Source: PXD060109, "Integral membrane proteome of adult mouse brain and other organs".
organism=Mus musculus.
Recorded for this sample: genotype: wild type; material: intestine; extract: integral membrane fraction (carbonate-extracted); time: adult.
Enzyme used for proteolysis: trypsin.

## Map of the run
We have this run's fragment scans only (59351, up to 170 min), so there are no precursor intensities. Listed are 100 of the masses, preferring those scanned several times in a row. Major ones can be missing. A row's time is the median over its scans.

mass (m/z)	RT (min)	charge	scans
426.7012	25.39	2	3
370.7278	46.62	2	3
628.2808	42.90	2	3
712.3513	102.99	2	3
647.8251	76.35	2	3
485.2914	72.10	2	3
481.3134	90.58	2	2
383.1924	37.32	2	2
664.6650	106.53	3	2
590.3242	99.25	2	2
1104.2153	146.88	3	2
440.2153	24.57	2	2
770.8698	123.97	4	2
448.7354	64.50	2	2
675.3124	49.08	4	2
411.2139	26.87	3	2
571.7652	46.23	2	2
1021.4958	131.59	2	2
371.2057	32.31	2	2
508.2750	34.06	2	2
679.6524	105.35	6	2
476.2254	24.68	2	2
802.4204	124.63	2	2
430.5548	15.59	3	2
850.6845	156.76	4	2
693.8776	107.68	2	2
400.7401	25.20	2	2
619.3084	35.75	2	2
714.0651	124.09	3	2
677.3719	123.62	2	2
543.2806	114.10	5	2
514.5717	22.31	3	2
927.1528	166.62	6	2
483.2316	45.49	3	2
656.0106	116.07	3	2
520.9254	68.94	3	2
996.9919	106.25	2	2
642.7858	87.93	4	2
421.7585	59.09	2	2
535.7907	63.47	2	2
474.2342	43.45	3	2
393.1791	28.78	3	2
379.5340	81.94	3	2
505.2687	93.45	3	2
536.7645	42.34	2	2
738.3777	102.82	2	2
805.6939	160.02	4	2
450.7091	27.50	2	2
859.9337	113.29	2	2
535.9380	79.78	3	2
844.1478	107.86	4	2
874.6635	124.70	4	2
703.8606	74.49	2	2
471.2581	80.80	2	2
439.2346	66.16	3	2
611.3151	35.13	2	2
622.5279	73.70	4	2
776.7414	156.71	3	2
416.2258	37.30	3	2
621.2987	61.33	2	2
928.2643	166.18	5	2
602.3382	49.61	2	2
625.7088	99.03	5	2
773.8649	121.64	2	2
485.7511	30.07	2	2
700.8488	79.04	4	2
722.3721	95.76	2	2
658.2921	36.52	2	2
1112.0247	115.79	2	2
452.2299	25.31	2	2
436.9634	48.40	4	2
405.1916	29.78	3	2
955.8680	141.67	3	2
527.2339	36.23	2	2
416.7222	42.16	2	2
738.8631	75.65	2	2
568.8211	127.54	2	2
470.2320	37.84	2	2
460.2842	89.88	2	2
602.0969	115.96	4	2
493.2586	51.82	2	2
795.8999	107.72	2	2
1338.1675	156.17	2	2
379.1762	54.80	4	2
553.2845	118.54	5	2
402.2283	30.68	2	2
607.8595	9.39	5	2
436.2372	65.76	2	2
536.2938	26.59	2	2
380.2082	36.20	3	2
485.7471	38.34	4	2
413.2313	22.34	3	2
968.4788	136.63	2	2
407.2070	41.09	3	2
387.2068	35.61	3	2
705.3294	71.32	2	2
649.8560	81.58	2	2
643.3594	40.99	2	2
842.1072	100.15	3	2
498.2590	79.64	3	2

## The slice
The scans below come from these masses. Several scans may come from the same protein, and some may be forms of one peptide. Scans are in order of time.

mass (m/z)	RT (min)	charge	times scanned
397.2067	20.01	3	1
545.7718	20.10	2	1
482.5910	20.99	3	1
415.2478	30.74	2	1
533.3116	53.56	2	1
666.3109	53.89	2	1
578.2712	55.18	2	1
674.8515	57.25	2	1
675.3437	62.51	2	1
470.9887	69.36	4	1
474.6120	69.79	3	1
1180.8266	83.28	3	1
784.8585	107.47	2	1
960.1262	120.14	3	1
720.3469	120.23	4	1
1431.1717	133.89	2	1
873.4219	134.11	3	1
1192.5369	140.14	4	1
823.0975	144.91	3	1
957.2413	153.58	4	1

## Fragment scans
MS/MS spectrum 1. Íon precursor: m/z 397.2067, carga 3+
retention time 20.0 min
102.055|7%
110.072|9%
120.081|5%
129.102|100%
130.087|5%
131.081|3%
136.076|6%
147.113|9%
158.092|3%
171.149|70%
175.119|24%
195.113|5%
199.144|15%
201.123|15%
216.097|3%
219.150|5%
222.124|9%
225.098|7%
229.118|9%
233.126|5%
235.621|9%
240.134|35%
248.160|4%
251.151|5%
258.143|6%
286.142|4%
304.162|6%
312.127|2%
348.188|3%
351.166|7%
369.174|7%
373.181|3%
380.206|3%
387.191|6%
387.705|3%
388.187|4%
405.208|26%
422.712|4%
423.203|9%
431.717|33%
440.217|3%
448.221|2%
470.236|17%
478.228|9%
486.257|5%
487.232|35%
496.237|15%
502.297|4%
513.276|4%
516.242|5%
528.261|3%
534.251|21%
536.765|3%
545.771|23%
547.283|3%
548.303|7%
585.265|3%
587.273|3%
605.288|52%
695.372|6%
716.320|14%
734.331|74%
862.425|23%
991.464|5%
Ranked matches: {"VVEKEAETER": 0.99}
From: Erlin-2 (Erlin2, Q8BFZ9) (or a close relative)
Matched peaks:
ion	m/z
y6	734.33
a2	171.15
y5	605.29
int. EK-H2O	240.13
y8-H2O^2	487.23
y7^2	431.72
y3	405.21
y1	175.12
y9^2	545.77
y7	862.43
y4	534.25
int. VE-CO	201.12
y8^2	496.24
b2	199.14
y6-H2O	716.32
y7-NH3^2	423.20
int. VE	229.12
E immonium	102.06
y2	304.16
int. EK	258.14
y8	991.46
y4-H2O	516.24
int. VEKE	486.26
y7-H2O^2	422.71
y1-NH3	158.09
y5-H2O	587.27
y9-H2O^2	536.77

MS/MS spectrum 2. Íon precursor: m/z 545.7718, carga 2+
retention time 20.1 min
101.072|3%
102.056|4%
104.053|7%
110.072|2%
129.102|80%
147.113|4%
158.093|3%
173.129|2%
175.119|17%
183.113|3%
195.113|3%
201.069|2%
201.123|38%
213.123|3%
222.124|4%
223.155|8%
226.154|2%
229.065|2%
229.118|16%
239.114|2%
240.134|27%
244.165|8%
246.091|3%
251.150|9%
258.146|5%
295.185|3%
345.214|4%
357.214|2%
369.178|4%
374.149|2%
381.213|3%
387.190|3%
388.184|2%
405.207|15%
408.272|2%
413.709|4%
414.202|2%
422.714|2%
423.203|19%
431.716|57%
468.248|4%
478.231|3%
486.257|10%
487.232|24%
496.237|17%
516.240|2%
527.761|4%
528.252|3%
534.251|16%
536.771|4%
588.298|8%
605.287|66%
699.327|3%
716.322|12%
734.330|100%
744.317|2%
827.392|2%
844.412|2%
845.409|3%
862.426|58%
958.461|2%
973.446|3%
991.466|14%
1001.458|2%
Against scan 1, the neutral mass is about 99.07 Da lighter. The peaks in common include that scan's y3, y4, y5, y6, y7, y7^2, y8 and y8^2.
Ranked matches: {"VEKEAETER": 0.99}
From: Erlin-2 (Erlin2, Q8BFZ9) (or a close relative)
Matched peaks:
ion	m/z
y6	734.33
y5	605.29
y7	862.43
y7^2	431.72
a2	201.12
int. EK-H2O	240.13
y8-H2O^2	487.23
y7-NH3^2	423.20
y8^2	496.24
y1	175.12
b2	229.12
y4	534.25
y3	405.21
y8	991.47
y6-H2O	716.32
b4	486.26
int. EK	258.15
precursor-H2O^2	536.77
b4-H2O	468.25
int. EKE-H2O	369.18
E immonium	102.06
int. EKE	387.19
y1-NH3	158.09
y7-H2O^2	422.71
y4-H2O	516.24
y3-NH3	388.18
b3	357.21
y7-H2O	844.41

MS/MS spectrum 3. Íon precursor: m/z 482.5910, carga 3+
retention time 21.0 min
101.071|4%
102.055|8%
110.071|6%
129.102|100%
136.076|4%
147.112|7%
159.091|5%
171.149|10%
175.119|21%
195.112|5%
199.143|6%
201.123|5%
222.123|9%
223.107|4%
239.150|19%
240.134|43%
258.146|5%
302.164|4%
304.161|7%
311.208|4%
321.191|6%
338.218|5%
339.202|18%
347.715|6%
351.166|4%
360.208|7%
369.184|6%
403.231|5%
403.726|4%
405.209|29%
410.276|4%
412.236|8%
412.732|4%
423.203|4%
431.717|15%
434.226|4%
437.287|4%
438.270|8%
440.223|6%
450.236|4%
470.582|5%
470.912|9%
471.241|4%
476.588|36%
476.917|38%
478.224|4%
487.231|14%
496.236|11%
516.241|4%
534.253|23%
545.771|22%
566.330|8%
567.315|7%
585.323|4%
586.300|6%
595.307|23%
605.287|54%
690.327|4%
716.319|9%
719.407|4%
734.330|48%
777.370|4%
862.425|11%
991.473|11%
Against scan 1, this peptide measures about 256.15 Da heavier. Recurring here: scan 1's y4, y5, y6, y7, y7^2, y8, y8^2 and y9^2.
Ranked matches: {"QKVVEKEAETER": 0.99}
From: Erlin-2 (Erlin2, Q8BFZ9) (or a close relative)
Matched peaks:
ion	m/z
y5	605.29
y6	734.33
b2-NH3	240.13
precursor-NH3^3	476.92
precursor-H2O^3	476.59
y3	405.21
y10^2	595.31
y4	534.25
y9^2	545.77
y1	175.12
b2-H2O	239.15
b3-NH3	339.20
y7^2	431.72
y8-H2O^2	487.23
y7	862.43
y8	991.47
y8^2	496.24
int. VV-CO	171.15
y6-H2O	716.32
E immonium	102.06
b7-H2O^2	412.24
b5-H2O	566.33
b4-NH3	438.27
b5-NH3	567.32
y2	304.16
y10-H2O^2	586.30
b6-H2O^2	347.72
int. VV	199.14
b3-H2O	338.22
int. EK	258.15
y4-H2O	516.24
b7-NH3^2	412.73
b4-H2O	437.29
a1	101.07
y7-NH3^2	423.20

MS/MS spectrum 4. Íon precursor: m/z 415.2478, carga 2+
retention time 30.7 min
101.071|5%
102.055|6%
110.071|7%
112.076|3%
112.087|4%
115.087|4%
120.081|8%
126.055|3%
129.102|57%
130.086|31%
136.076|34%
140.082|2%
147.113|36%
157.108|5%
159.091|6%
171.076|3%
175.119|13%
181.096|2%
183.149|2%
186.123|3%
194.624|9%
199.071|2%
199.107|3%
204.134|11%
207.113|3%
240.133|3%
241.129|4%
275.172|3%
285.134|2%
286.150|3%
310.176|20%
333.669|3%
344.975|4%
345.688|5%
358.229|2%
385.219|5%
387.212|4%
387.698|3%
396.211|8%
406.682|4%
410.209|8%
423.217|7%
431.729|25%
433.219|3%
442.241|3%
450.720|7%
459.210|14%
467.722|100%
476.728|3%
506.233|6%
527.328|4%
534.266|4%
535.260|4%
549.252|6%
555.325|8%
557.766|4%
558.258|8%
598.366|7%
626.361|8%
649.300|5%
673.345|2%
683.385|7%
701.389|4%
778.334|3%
Ranked matches: {"RIDGLAGK": 0.98}
From: Intermediate conductance calcium-activated potassium channel protein 4 (Kcnn4, O89109)
Matched peaks:
ion	m/z
y1-H2O	129.10
y1	147.11
y1-NH3	130.09
y2	204.13
b6	626.36
b5	555.33
b7	683.39
a6	598.37
b3	385.22
R-NH3 immonium	112.09
a5	527.33
y3	275.17
b4	442.24
y2-H2O	186.12

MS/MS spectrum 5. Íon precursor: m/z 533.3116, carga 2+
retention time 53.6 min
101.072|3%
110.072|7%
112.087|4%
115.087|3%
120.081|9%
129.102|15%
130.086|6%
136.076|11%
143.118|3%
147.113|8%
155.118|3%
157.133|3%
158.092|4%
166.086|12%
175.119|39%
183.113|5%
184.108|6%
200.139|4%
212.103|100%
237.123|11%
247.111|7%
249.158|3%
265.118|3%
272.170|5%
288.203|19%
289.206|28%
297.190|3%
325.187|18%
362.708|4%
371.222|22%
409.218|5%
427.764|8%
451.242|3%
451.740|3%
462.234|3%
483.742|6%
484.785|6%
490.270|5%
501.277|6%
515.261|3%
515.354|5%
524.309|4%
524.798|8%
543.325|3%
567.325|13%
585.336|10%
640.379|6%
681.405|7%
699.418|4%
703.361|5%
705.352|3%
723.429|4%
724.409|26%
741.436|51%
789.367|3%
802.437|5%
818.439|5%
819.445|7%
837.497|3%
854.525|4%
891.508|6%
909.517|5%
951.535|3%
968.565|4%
Ranked matches: {"PNIPEAIRR": 0.95}
From: Erlin-2 (Erlin2, Q8BFZ9)
Matched peaks:
ion	m/z
b2	212.10
y6	741.44
y1	175.12
y6-NH3	724.41
y6^2	371.22
b3	325.19
int. PEAIR	567.33
y7^2	427.76
precursor-NH3^2	524.80
a2	184.11
b8	891.51
y8^2	484.79
precursor-H2O^2	524.31
R-NH3 immonium	112.09
y8	968.57
y1-NH3	158.09
y7	854.53
y6-NH3^2	362.71
y6-H2O	723.43
y7-NH3	837.50
a3	297.19
y8-NH3	951.54

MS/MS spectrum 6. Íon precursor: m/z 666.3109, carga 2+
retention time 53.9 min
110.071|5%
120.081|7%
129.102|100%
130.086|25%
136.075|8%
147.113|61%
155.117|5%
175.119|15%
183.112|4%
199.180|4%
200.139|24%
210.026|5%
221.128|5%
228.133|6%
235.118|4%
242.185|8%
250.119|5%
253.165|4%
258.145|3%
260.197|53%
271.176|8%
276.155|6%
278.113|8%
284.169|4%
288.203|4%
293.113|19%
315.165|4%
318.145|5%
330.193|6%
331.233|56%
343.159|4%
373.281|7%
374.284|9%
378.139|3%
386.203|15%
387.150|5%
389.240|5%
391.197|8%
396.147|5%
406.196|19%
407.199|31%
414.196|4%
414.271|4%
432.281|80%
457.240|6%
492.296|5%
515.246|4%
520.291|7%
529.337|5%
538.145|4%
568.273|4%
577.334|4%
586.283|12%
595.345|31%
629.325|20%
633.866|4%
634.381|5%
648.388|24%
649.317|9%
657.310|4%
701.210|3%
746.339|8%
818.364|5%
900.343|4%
Ranked matches: {"AKADAEC[Trioxidation]YTALK": 0.90}
From: Erlin-2 (Erlin2, Q8BFZ9)
Matched peaks:
ion	m/z
y1-H2O	129.10
y4	432.28
y1	147.11
y3	331.23
y2	260.20
y5	595.35
y1-NH3	130.09
b2	200.14
b4	386.20
b6	586.28
b3	271.18
Y immonium	136.08
y6	746.34
y2-H2O	242.19
b5	457.24
int. ADAE	387.15
b8	900.34
b2-NH3	183.11
y4-H2O	414.27
b3-H2O	253.17
b6-H2O	568.27
y5-H2O	577.33
int. KAD	315.17
precursor-H2O^2	657.31

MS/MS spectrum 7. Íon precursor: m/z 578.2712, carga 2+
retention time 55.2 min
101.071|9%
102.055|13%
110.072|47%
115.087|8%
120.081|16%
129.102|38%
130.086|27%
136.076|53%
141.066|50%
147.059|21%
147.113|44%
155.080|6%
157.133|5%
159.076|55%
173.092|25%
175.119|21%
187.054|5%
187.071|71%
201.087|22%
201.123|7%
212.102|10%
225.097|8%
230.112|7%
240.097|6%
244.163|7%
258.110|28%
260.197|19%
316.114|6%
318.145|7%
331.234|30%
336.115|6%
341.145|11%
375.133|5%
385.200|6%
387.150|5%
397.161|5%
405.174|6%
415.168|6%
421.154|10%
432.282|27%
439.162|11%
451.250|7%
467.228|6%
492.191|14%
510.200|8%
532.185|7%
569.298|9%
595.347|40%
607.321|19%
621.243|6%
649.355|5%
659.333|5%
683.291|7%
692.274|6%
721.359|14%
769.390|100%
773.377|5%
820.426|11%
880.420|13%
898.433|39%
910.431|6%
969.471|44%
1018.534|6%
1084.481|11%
Compared with scan 6, this peptide measures about 176.08 Da lighter. The peaks in common include that scan's y1, y2, y3, y4 and y5.
Ranked matches: {"ADAEC[Propionamide]YTALK": 0.90}
From: Erlin-2 (Erlin2, Q8BFZ9)
Matched peaks:
ion	m/z
y6	769.39
b2	187.07
a2	159.08
Y immonium	136.08
y1	147.11
y8	969.47
y5	595.35
y7	898.43
y1-H2O	129.10
y3	331.23
b3	258.11
y1-NH3	130.09
y4	432.28
int. TA	173.09
int. AE	201.09
y2	260.20
E immonium	102.06
y7-H2O	880.42
int. C[Propionamide]YT	439.16
int. C[Propionamide]YT-H2O	421.15
int. C[Propionamide]YTA	510.20
a3	230.11
int. TA-H2O	155.08
b3-H2O	240.10
y6^2	385.20
int. DAE	316.11
int. AEC[Propionamide]	375.13
b4	387.15

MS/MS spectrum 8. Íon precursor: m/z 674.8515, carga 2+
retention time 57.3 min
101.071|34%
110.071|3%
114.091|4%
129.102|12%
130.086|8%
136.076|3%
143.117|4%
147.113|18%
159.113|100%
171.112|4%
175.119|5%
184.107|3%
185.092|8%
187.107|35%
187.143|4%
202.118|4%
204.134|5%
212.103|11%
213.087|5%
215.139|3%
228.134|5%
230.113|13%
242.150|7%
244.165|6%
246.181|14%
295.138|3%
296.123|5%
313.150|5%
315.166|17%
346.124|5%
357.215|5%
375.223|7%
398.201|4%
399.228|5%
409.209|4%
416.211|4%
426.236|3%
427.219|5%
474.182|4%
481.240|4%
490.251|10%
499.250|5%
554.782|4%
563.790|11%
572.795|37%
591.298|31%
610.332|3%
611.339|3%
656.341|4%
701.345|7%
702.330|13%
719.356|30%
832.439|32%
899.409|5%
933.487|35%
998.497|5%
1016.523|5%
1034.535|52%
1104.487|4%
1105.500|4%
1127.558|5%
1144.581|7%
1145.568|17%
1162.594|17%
Ranked matches: {"SVQTTLQTDEVK": 0.99}
From: Erlin-2 (Erlin2, Q8BFZ9) (or a close relative)
Matched peaks:
ion	m/z
a2	159.11
y9	1034.54
y10-H2O^2	572.80
y8	933.49
b2	187.11
Q immonium	101.07
y7	832.44
y5	591.30
y6	719.36
y1	147.11
y10-NH3	1145.57
b3	315.17
y10	1162.59
y2	246.18
y6-NH3	702.33
int. QT	230.11
y1-H2O	129.10
int. QT-H2O	212.10
y4	490.25
y1-NH3	130.09
y6-H2O	701.35
y10-H2O	1144.58
int. LQ	242.15
y3	375.22
y3-H2O	357.22
b5-H2O	499.25
int. TDE	346.12
y9-H2O	1016.52
int. VQ	228.13
int. QT-CO	202.12
b4-H2O	398.20
b4	416.21
int. QTDE	474.18
int. TL-CO	187.14
int. TL	215.14

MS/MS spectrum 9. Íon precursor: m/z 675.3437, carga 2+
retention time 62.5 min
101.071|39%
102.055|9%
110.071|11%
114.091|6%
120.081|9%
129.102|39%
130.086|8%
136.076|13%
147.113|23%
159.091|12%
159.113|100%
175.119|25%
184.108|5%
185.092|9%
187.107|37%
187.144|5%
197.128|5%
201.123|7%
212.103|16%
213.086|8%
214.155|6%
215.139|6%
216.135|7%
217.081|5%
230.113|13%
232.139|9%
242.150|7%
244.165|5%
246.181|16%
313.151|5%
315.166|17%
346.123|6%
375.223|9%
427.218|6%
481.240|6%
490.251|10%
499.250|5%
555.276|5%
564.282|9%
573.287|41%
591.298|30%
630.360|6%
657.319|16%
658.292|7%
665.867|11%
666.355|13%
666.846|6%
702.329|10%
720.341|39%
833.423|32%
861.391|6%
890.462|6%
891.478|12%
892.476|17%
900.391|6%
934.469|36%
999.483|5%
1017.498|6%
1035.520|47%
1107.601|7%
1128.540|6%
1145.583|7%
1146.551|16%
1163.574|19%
Against scan 8, the neutral mass is about 0.98 Da heavier. The peaks in common include scan 8's b2, b3, y1, y2, y3, y4 and y5. Moved by the same mass: scan 8's y6 to 720.34, y7 to 833.42, y8 to 934.47, y9 to 1035.52, y10 to 1163.57.
Ranked matches: {"SVQTTLQ[Deamidated]TDEVK": 0.99}
From: Erlin-2 (Erlin2, Q8BFZ9) (or a close relative)
Matched peaks:
ion	m/z
a2	159.11
y9	1035.52
y5-H2O	573.29
Q immonium	101.07
y1-H2O	129.10
y6	720.34
b2	187.11
y8	934.47
y7	833.42
y5	591.30
y1	147.11
y10	1163.57
b3	315.17
int. QT-H2O	212.10
y2	246.18
y10-NH3	1146.55
int. QT	230.11
y6-H2O	702.33
y4	490.25
y3	375.22
E immonium	102.06
y1-NH3	130.09
int. TL	215.14
int. Q[Deamidated]TD	346.12
int. TL-H2O	197.13
b5-H2O	499.25
int. TL-CO	187.14
int. TD	217.08

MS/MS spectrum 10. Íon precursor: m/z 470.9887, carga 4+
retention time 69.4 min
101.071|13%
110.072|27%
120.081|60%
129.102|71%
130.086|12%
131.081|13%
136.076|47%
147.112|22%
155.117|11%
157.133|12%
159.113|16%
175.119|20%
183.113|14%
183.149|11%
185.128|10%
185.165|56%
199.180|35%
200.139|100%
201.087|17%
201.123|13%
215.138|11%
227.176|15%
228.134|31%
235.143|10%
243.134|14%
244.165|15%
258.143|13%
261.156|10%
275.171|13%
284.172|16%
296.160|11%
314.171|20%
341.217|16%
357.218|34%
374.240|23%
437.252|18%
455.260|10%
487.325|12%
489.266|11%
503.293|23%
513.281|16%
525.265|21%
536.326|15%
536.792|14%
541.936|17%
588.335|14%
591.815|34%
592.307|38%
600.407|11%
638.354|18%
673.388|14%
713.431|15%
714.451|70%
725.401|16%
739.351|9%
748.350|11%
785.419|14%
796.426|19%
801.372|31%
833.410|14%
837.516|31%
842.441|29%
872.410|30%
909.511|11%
Ranked matches: {"ASVKEQEYLC[Carbamidomethyl]HVYVR": 0.99}
From: Synaptobrevin homolog YKT6 (Ykt6, Q9CQW1)
Matched peaks:
ion	m/z
Y immonium	136.08
H immonium	110.07
y1	175.12
y3	437.25
y12^3	541.94
y4	536.33
y6	833.41
y5	673.39
b3	258.14
a2	131.08
Q immonium	101.07
y11^2	748.35
y11-H2O^2	739.35
Further peaks fit a co-eluting peptide: VIQYLAHVASSPK, 3+, precursor 471.60. Ions: y1 147.11, y2 244.17, b3 341.22, y5 489.27, y6 588.34, y8 796.43, y9 909.51

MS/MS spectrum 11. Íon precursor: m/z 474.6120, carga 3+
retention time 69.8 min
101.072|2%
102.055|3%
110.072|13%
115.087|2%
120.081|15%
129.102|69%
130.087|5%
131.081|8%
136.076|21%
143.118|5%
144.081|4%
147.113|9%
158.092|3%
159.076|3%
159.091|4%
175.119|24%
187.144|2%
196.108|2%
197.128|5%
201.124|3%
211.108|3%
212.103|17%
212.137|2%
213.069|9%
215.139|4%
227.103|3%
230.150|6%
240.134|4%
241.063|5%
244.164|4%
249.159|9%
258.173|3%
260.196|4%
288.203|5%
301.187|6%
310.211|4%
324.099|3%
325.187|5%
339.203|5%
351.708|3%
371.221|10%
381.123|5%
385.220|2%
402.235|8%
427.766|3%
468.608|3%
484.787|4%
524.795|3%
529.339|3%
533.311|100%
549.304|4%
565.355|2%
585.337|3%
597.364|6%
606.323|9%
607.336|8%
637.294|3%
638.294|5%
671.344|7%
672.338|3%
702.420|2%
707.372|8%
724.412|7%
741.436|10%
Relative to scan 5, the neutral mass is about 356.21 Da heavier. The peaks in common include that scan's y1, y6, y6^2, y7^2 and y8^2.
Ranked matches: {"[Formyl]-VTKPNIPEAIRR": 0.55, "VT[Formyl]KPNIPEAIRR": 0.30, "none of these": 0.15}
The site of the modification is ambiguous.
From: Erlin-2 (Erlin2, Q8BFZ9)
Matched peaks (top candidate):
ion	m/z
y9^2	533.31
y1	175.12
y6	741.44
y6^2	371.22
y6-NH3	724.41
y10^2	597.36
int. PNI	325.19
b3-H2O	339.20
y8^2	484.79
E immonium	102.06
a2	201.12
y7^2	427.77
y4^2	258.17
y9-NH3^2	524.80
y1-NH3	158.09
b2-H2O	211.11
precursor-H2O^3	468.61

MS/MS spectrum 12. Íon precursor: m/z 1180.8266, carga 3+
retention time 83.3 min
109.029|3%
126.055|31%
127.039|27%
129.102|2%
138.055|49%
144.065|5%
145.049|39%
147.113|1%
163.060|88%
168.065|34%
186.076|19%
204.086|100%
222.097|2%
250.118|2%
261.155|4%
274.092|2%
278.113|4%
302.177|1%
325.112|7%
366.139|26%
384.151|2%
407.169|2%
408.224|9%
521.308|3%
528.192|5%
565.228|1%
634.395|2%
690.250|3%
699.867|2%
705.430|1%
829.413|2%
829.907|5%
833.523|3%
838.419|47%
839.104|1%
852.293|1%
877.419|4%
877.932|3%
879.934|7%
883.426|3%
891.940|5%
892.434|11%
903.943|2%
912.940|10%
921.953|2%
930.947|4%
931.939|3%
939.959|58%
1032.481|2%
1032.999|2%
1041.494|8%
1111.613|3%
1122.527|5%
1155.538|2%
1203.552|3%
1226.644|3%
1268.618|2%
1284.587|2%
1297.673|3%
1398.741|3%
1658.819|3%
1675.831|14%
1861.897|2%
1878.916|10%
Ranked matches: {"N[Glycan:HexNAc2Hex9]YTADYDKALIFNK": 0.90}
From: Erlin-2 (Erlin2, Q8BFZ9)
Matched peaks:
ion	m/z
ox HexNAc	204.09
Y1^2	939.96
ox HexNAc fragment	138.06
Y0^2	838.42
ox HexNAc-2H2O	168.07
ox HexHexNAc	366.14
ox HexNAc-H2O	186.08
Y0	1675.83
Y1	1878.92
y3	408.22
Y2^2	1041.49
ox HexNAc fragment	144.07
ox Hex2HexNAc	528.19
Y3^2	1122.53
b2	278.11
y2	261.16
y4	521.31
y9	1111.61
y11	1297.67
y7	833.52
y12	1398.74
y10	1226.64
Y4^2	1203.55
y12^2	699.87
y1-H2O	129.10
y5	634.40
b11	1268.62
Y5^2	1284.59
b10	1155.54
a2	250.12
y1	147.11
y6	705.43
b5	565.23

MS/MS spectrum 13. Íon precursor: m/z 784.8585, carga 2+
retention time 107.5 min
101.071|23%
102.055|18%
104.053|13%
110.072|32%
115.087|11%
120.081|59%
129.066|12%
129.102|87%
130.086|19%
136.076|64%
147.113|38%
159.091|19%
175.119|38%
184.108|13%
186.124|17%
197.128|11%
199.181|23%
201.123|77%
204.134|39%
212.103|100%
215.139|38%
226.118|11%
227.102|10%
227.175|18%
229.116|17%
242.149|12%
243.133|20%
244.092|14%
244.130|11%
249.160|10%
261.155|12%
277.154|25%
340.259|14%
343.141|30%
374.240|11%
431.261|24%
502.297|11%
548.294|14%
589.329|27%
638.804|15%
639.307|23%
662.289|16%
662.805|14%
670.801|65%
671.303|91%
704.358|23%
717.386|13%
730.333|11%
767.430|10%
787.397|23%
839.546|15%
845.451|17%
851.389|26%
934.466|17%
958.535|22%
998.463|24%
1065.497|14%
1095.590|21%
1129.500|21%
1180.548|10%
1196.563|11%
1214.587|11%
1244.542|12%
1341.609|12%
Ranked matches: {"DIPNMFM[Oxidation]DSAGGLGK": 0.99}
From: Erlin-2 (Erlin2, Q8BFZ9)
Matched peaks:
ion	m/z
y13^2 M+1	671.30
y1-H2O	129.10
a2	201.12
y13^2	670.80
F immonium	120.08
y2	204.13
y1	147.11
int. PNM	343.14
y7	589.33
y9	851.39
y5	431.26
y10	998.46
y8	704.36
y9-CH4SO	787.40
y13-CH4SO^2 M+1	639.31
y11	1129.50
y1-NH3	130.09
b2	229.12
y2-H2O	186.12
y10-CH4SO	934.47
y13-NH3^2	662.29
y13-CH4SO^2	638.80
y11-CH4SO	1065.50
M immonium	104.05
y6	502.30
y4	374.24

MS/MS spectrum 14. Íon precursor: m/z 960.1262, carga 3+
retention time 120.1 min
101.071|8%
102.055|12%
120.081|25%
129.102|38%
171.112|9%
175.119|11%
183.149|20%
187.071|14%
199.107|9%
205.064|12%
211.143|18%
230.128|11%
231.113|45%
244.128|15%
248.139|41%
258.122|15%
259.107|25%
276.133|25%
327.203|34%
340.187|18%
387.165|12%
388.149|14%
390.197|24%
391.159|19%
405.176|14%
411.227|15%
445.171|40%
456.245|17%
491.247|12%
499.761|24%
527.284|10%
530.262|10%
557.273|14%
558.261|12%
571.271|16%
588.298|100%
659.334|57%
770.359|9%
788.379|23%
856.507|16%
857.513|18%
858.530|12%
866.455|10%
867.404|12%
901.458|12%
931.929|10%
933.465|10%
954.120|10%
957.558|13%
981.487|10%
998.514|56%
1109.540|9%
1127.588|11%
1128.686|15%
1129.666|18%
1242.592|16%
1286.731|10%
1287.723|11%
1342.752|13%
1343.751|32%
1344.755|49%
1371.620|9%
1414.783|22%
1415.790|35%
Ranked matches: {"QFEGLSDDKLGFGLEDEPLEAPTKEN": 0.90}
From: Erlin-2 (Erlin2, Q8BFZ9)
Matched peaks:
ion	m/z
y5	588.30
y6	659.33
y9	998.51
a2	248.14
b4-NH3	445.17
int. PTK	327.20
F immonium	120.08
b2-NH3	259.11
b2	276.13
y3	390.20
y9^2	499.76
y7	788.38
int. PL-CO	183.15
int. PL	211.14
int. EPL	340.19
int. PTKE	456.25
y5-NH3	571.27
y11	1242.59
b2-H2O	258.12
b3-NH3	388.15
int. EG	187.07
b3	405.18
b5-H2O	557.27
b3-H2O	387.17
E immonium	102.06
y8	901.46
b5-NH3	558.26
y4	491.25
b16-H2O^2	867.40
b17-H2O^2	931.93
precursor-H2O^3	954.12
y9-NH3	981.49
int. GL	171.11
y12	1371.62
y7-H2O	770.36
y10-H2O	1109.54
int. PT	199.11
a1	101.07
Further peaks fit a co-eluting peptide: SVGM[Oxidation]IAGGTGITPMLQVIR, 2+, precursor 959.02. Ions: y1 175.12, b3 244.13, y7 856.51, y8 957.56, y13 1342.75

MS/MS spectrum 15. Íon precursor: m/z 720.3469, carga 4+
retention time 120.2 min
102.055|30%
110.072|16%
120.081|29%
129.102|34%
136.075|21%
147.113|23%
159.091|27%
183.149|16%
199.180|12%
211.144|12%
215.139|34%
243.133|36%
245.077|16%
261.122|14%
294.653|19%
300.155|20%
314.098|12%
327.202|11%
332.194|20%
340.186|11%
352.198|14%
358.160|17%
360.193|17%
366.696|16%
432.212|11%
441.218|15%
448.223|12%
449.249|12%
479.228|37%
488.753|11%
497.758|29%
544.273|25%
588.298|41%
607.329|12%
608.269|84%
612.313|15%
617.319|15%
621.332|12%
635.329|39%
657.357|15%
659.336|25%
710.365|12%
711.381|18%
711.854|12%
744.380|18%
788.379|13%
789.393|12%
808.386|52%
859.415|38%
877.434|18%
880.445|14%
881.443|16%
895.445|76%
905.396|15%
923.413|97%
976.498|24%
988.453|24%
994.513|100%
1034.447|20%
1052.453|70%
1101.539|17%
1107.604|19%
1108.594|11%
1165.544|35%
Same neutral mass as scan 14, in a different charge state and at about the same time. The peaks in common include that scan's y5, y6 and y7.
Ranked matches: {"QFEGLSDDKLGFGLEDEPLEAPTKEN": 0.60, "none of these": 0.40}
From: Erlin-2 (Erlin2, Q8BFZ9), if the peptide is right
Matched peaks:
ion	m/z
y5	588.30
E immonium	102.06
F immonium	120.08
y6	659.34
y5^2	294.65
y2-NH3	245.08
y7	788.38
Further peaks fit a co-eluting peptide: WPHTIPYVLEDSLEM[Oxidation]NAK, 3+, precursor 720.35. Ions: y1 147.11, y3 332.19, y4 479.23, y5 608.27, b5 635.33, y7 808.39, b7 895.45, y8 923.41, b8 994.51, y9 1052.45, b9 1107.60, y10 1165.54

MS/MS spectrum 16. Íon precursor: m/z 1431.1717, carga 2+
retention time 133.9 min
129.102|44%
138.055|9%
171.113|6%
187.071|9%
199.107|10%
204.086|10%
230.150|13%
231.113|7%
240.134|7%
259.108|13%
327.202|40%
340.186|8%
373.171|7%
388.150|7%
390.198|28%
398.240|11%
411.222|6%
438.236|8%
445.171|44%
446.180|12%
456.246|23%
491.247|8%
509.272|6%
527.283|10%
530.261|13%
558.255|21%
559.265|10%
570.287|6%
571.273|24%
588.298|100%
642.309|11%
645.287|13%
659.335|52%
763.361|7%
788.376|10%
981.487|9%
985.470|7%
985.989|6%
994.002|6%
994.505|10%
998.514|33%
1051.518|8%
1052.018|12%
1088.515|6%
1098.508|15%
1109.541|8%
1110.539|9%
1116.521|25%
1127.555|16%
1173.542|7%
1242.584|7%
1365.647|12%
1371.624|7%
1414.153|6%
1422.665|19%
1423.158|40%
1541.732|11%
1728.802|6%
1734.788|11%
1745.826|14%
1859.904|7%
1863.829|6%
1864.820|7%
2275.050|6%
Against scan 14, this peptide measures about 17.03 Da lighter. The peaks in common include scan 14's y3, y4, y5, y6, y7, y9, y11 and y12. Moved by the same mass: that scan's b2 to 259.11, b3 to 388.15.
Ranked matches: {"[Gln->pyro-Glu]-QFEGLSDDKLGFGLEDEPLEAPTKEN": 0.99}
From: Erlin-2 (Erlin2, Q8BFZ9)
Matched peaks:
ion	m/z
y5	588.30
y6	659.34
b4	445.17
int. PTK	327.20
precursor-NH3^2 M+1	1423.16
y9	998.51
y3	390.20
b10	1116.52
y5-NH3	571.27
int. PTKE	456.25
b5	558.26
precursor-NH3^2	1422.67
y10	1127.56
b10-H2O	1098.51
y16	1745.83
int. TK	230.15
b6	645.29
b2	259.11
a5	530.26
y19^2 M+1	1052.02
y6-NH3	642.31
b16	1734.79
y14	1541.73
int. APTK	398.24
int. PT	199.11
y18^2 M+1	994.51
y7	788.38
int. EG	187.07
y10-NH3	1110.54
y9-NH3	981.49
y10-H2O	1109.54
y19^2	1051.52
y4	491.25
int. EPL	340.19
b17 M+1	1864.82
b3	388.15
a2	231.11
b11	1173.54
y11	1242.58
y12	1371.62
y3-NH3	373.17
y5-H2O	570.29
y18^2	994.00
y16-NH3	1728.80
int. GL	171.11
b17	1863.83
int. PLEA	411.22

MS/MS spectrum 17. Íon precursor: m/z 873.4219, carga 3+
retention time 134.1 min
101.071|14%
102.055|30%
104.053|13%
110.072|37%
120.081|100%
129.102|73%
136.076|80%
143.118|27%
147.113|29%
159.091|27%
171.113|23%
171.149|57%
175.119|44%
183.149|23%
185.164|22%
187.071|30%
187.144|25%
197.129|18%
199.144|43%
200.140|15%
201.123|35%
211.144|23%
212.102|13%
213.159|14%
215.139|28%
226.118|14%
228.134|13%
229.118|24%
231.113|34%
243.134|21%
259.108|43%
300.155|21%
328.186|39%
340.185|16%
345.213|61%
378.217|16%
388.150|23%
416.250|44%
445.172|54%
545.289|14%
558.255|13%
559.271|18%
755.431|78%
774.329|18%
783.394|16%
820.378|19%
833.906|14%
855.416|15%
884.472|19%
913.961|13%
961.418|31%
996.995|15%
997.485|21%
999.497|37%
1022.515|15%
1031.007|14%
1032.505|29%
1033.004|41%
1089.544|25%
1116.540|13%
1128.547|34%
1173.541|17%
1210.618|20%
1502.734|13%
Relative to scan 16, this peptide measures about 243.08 Da lighter. Shared peaks include scan 16's b2, b3, b4, b5 and b11. Shifted by that mass: that scan's y3 to 147.11 (y1 here), y5 to 345.21 (y3 here), y6 to 416.25 (y4 here), y7 to 545.29 (y5 here), y9 to 755.43 (y7 here).
Ranked matches: {"[Gln->pyro-Glu]-QFEGLSDDKLGFGLEDEPLEAPTK": 0.99}
From: Erlin-2 (Erlin2, Q8BFZ9)
Matched peaks:
ion	m/z
F immonium	120.08
y7	755.43
y1-H2O	129.10
y3	345.21
b4	445.17
y4	416.25
b2	259.11
y3-NH3	328.19
y9	999.50
a2	231.11
y10	1128.55
E immonium	102.06
y1	147.11
b3	388.15
int. EGL	300.16
y8	884.47
b11	1173.54
y7^2	378.22
int. EPL	340.19
y19^2	1031.01
y5	545.29
Q immonium	101.07
y14	1502.73
b5	558.26

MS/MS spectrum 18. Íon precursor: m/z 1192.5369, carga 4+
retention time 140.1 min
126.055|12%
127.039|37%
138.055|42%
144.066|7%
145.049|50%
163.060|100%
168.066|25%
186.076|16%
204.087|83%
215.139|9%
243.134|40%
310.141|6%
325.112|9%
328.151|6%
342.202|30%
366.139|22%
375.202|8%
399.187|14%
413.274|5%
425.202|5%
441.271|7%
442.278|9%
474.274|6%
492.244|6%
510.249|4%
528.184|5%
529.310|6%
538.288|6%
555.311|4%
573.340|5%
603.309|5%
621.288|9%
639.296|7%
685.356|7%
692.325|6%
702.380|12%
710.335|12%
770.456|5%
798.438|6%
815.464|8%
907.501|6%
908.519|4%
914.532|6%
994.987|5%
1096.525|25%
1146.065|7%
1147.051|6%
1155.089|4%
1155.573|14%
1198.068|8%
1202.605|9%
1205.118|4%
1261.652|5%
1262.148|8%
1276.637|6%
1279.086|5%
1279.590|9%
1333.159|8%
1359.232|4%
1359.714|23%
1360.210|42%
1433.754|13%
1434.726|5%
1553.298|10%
Ranked matches: unassigned

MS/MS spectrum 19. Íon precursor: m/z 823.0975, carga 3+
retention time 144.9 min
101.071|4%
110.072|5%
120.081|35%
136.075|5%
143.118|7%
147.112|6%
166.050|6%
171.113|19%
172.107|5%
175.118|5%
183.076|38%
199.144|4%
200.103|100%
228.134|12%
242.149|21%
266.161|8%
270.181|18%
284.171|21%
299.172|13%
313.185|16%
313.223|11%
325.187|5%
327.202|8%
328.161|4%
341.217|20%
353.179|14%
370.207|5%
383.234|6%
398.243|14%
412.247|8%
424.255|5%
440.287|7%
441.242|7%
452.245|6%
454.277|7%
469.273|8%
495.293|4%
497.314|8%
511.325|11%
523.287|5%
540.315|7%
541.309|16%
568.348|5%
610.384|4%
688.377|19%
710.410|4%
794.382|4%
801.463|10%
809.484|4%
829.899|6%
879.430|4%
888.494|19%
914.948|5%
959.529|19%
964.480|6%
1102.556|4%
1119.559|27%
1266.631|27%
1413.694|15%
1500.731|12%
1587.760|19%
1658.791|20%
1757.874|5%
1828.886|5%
Ranked matches: {"AQLGAVVAVASSFFC[Carbamidomethyl]ASLFSAVHK": 0.99}
From: Erlin-2 (Erlin2, Q8BFZ9)
Matched peaks:
ion	m/z
b2	200.10
b2-NH3	183.08
F immonium	120.08
y10	1119.56
y11	1266.63
int. QL	242.15
y2	284.17
int. LGAV	341.22
y15	1658.79
y9	959.53
y14	1587.76
int. LG	171.11
y6	688.38
y8	888.49
int. AVV	270.18
y5	541.31
b3	313.19
y12	1413.69
b4-NH3	353.18
int. QLG	299.17
int. GAV	228.13
y13	1500.73
y7	801.46
y2-H2O	266.16
int. GAVV	327.20
b5	441.24
b6	540.32
y4	454.28
int. LG-CO	143.12
y15^2	829.90
y18^2	964.48
y3	383.23
y1	147.11
H immonium	110.07
y17^2	914.95
a2	172.11
y16	1757.87
b6-NH3	523.29
y17	1828.89
b4	370.21
b9	809.48
Q immonium	101.07
y14^2	794.38
b8	710.41
int. VV	199.14
y16^2	879.43

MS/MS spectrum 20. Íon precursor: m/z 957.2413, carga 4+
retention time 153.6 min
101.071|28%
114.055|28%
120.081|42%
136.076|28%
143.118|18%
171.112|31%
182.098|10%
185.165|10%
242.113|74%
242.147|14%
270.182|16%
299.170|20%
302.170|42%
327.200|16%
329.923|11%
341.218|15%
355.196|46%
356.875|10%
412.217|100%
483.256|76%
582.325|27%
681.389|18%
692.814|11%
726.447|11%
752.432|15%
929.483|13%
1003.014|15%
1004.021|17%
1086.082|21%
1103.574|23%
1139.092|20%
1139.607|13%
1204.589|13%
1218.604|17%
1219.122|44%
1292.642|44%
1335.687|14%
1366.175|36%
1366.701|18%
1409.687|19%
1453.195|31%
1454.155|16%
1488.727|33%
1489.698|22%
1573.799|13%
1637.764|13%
Ranked matches: {"[Acetyl]-AQLGAVVAVASSFFC[Carbamidomethyl]ASLFSAVHKIEEGHIGVYYR": 0.90}
From: Erlin-2 (Erlin2, Q8BFZ9)
Matched peaks:
ion	m/z
b4	412.22
b5	483.26
b2	242.11
b3	355.20
F immonium	120.08
int. LG	171.11
Y immonium	136.08
b1	114.06
Q immonium	101.07
b6	582.33
int. QLG	299.17
b7	681.39
int. LG-CO	143.12
y21^2	1218.60
int. AVV	270.18
a3	327.20
y17^2	1003.01
b8	752.43
int. LGAV	341.22
y11	1335.69
int. QL	242.15
y16^2	929.48
y10-H2O	1204.59

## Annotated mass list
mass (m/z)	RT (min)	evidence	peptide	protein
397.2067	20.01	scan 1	VVEKEAETER	Erlin2 (or a close relative)
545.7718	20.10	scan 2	VEKEAETER	Erlin2 (or a close relative)
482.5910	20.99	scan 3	QKVVEKEAETER	Erlin2 (or a close relative)
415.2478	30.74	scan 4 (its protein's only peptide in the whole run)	RIDGLAGK	Kcnn4 (rests on one peptide)
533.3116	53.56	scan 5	PNIPEAIRR	Erlin2
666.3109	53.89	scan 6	AKADAEC[Trioxidation]YTALK	Erlin2
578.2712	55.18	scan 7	ADAEC[Propionamide]YTALK	Erlin2
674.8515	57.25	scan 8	SVQTTLQTDEVK	Erlin2 (or a close relative)
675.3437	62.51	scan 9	SVQTTLQ[Deamidated]TDEVK	Erlin2 (or a close relative)
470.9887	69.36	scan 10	ASVKEQEYLC[Carbamidomethyl]HVYVR	Ykt6
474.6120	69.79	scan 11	[Formyl]-VTKPNIPEAIRR (site uncertain)	Erlin2
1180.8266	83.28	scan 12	N[Glycan:HexNAc2Hex9]YTADYDKALIFNK	Erlin2
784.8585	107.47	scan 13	DIPNMFM[Oxidation]DSAGGLGK	Erlin2
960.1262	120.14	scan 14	QFEGLSDDKLGFGLEDEPLEAPTKEN	Erlin2
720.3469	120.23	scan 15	QFEGLSDDKLGFGLEDEPLEAPTKEN (uncertain)	Erlin2, if the peptide is right
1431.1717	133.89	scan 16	[Gln->pyro-Glu]-QFEGLSDDKLGFGLEDEPLEAPTKEN	Erlin2
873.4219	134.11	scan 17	[Gln->pyro-Glu]-QFEGLSDDKLGFGLEDEPLEAPTK	Erlin2
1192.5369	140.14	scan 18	unassigned	-
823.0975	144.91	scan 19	AQLGAVVAVASSFFC[Carbamidomethyl]ASLFSAVHK	Erlin2
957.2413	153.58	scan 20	[Acetyl]-AQLGAVVAVASSFFC[Carbamidomethyl]ASLFSAVHKIEEGHIGVYYR	Erlin2

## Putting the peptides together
- Scans 1, 2, 3, 5, 6, 7, 8, 9, 11, 12, 13, 14, 16, 17, 19 and 20: 14 peptides of Erlin-2 (Erlin2, Q8BFZ9). These scans cover residues 2-36, 61-72, 106-119, 170-181, 200-211, 256-267 and 300-340 of its 340 residues. 4 of the peptides could also come from a close relative. Scan 15 may belong here too.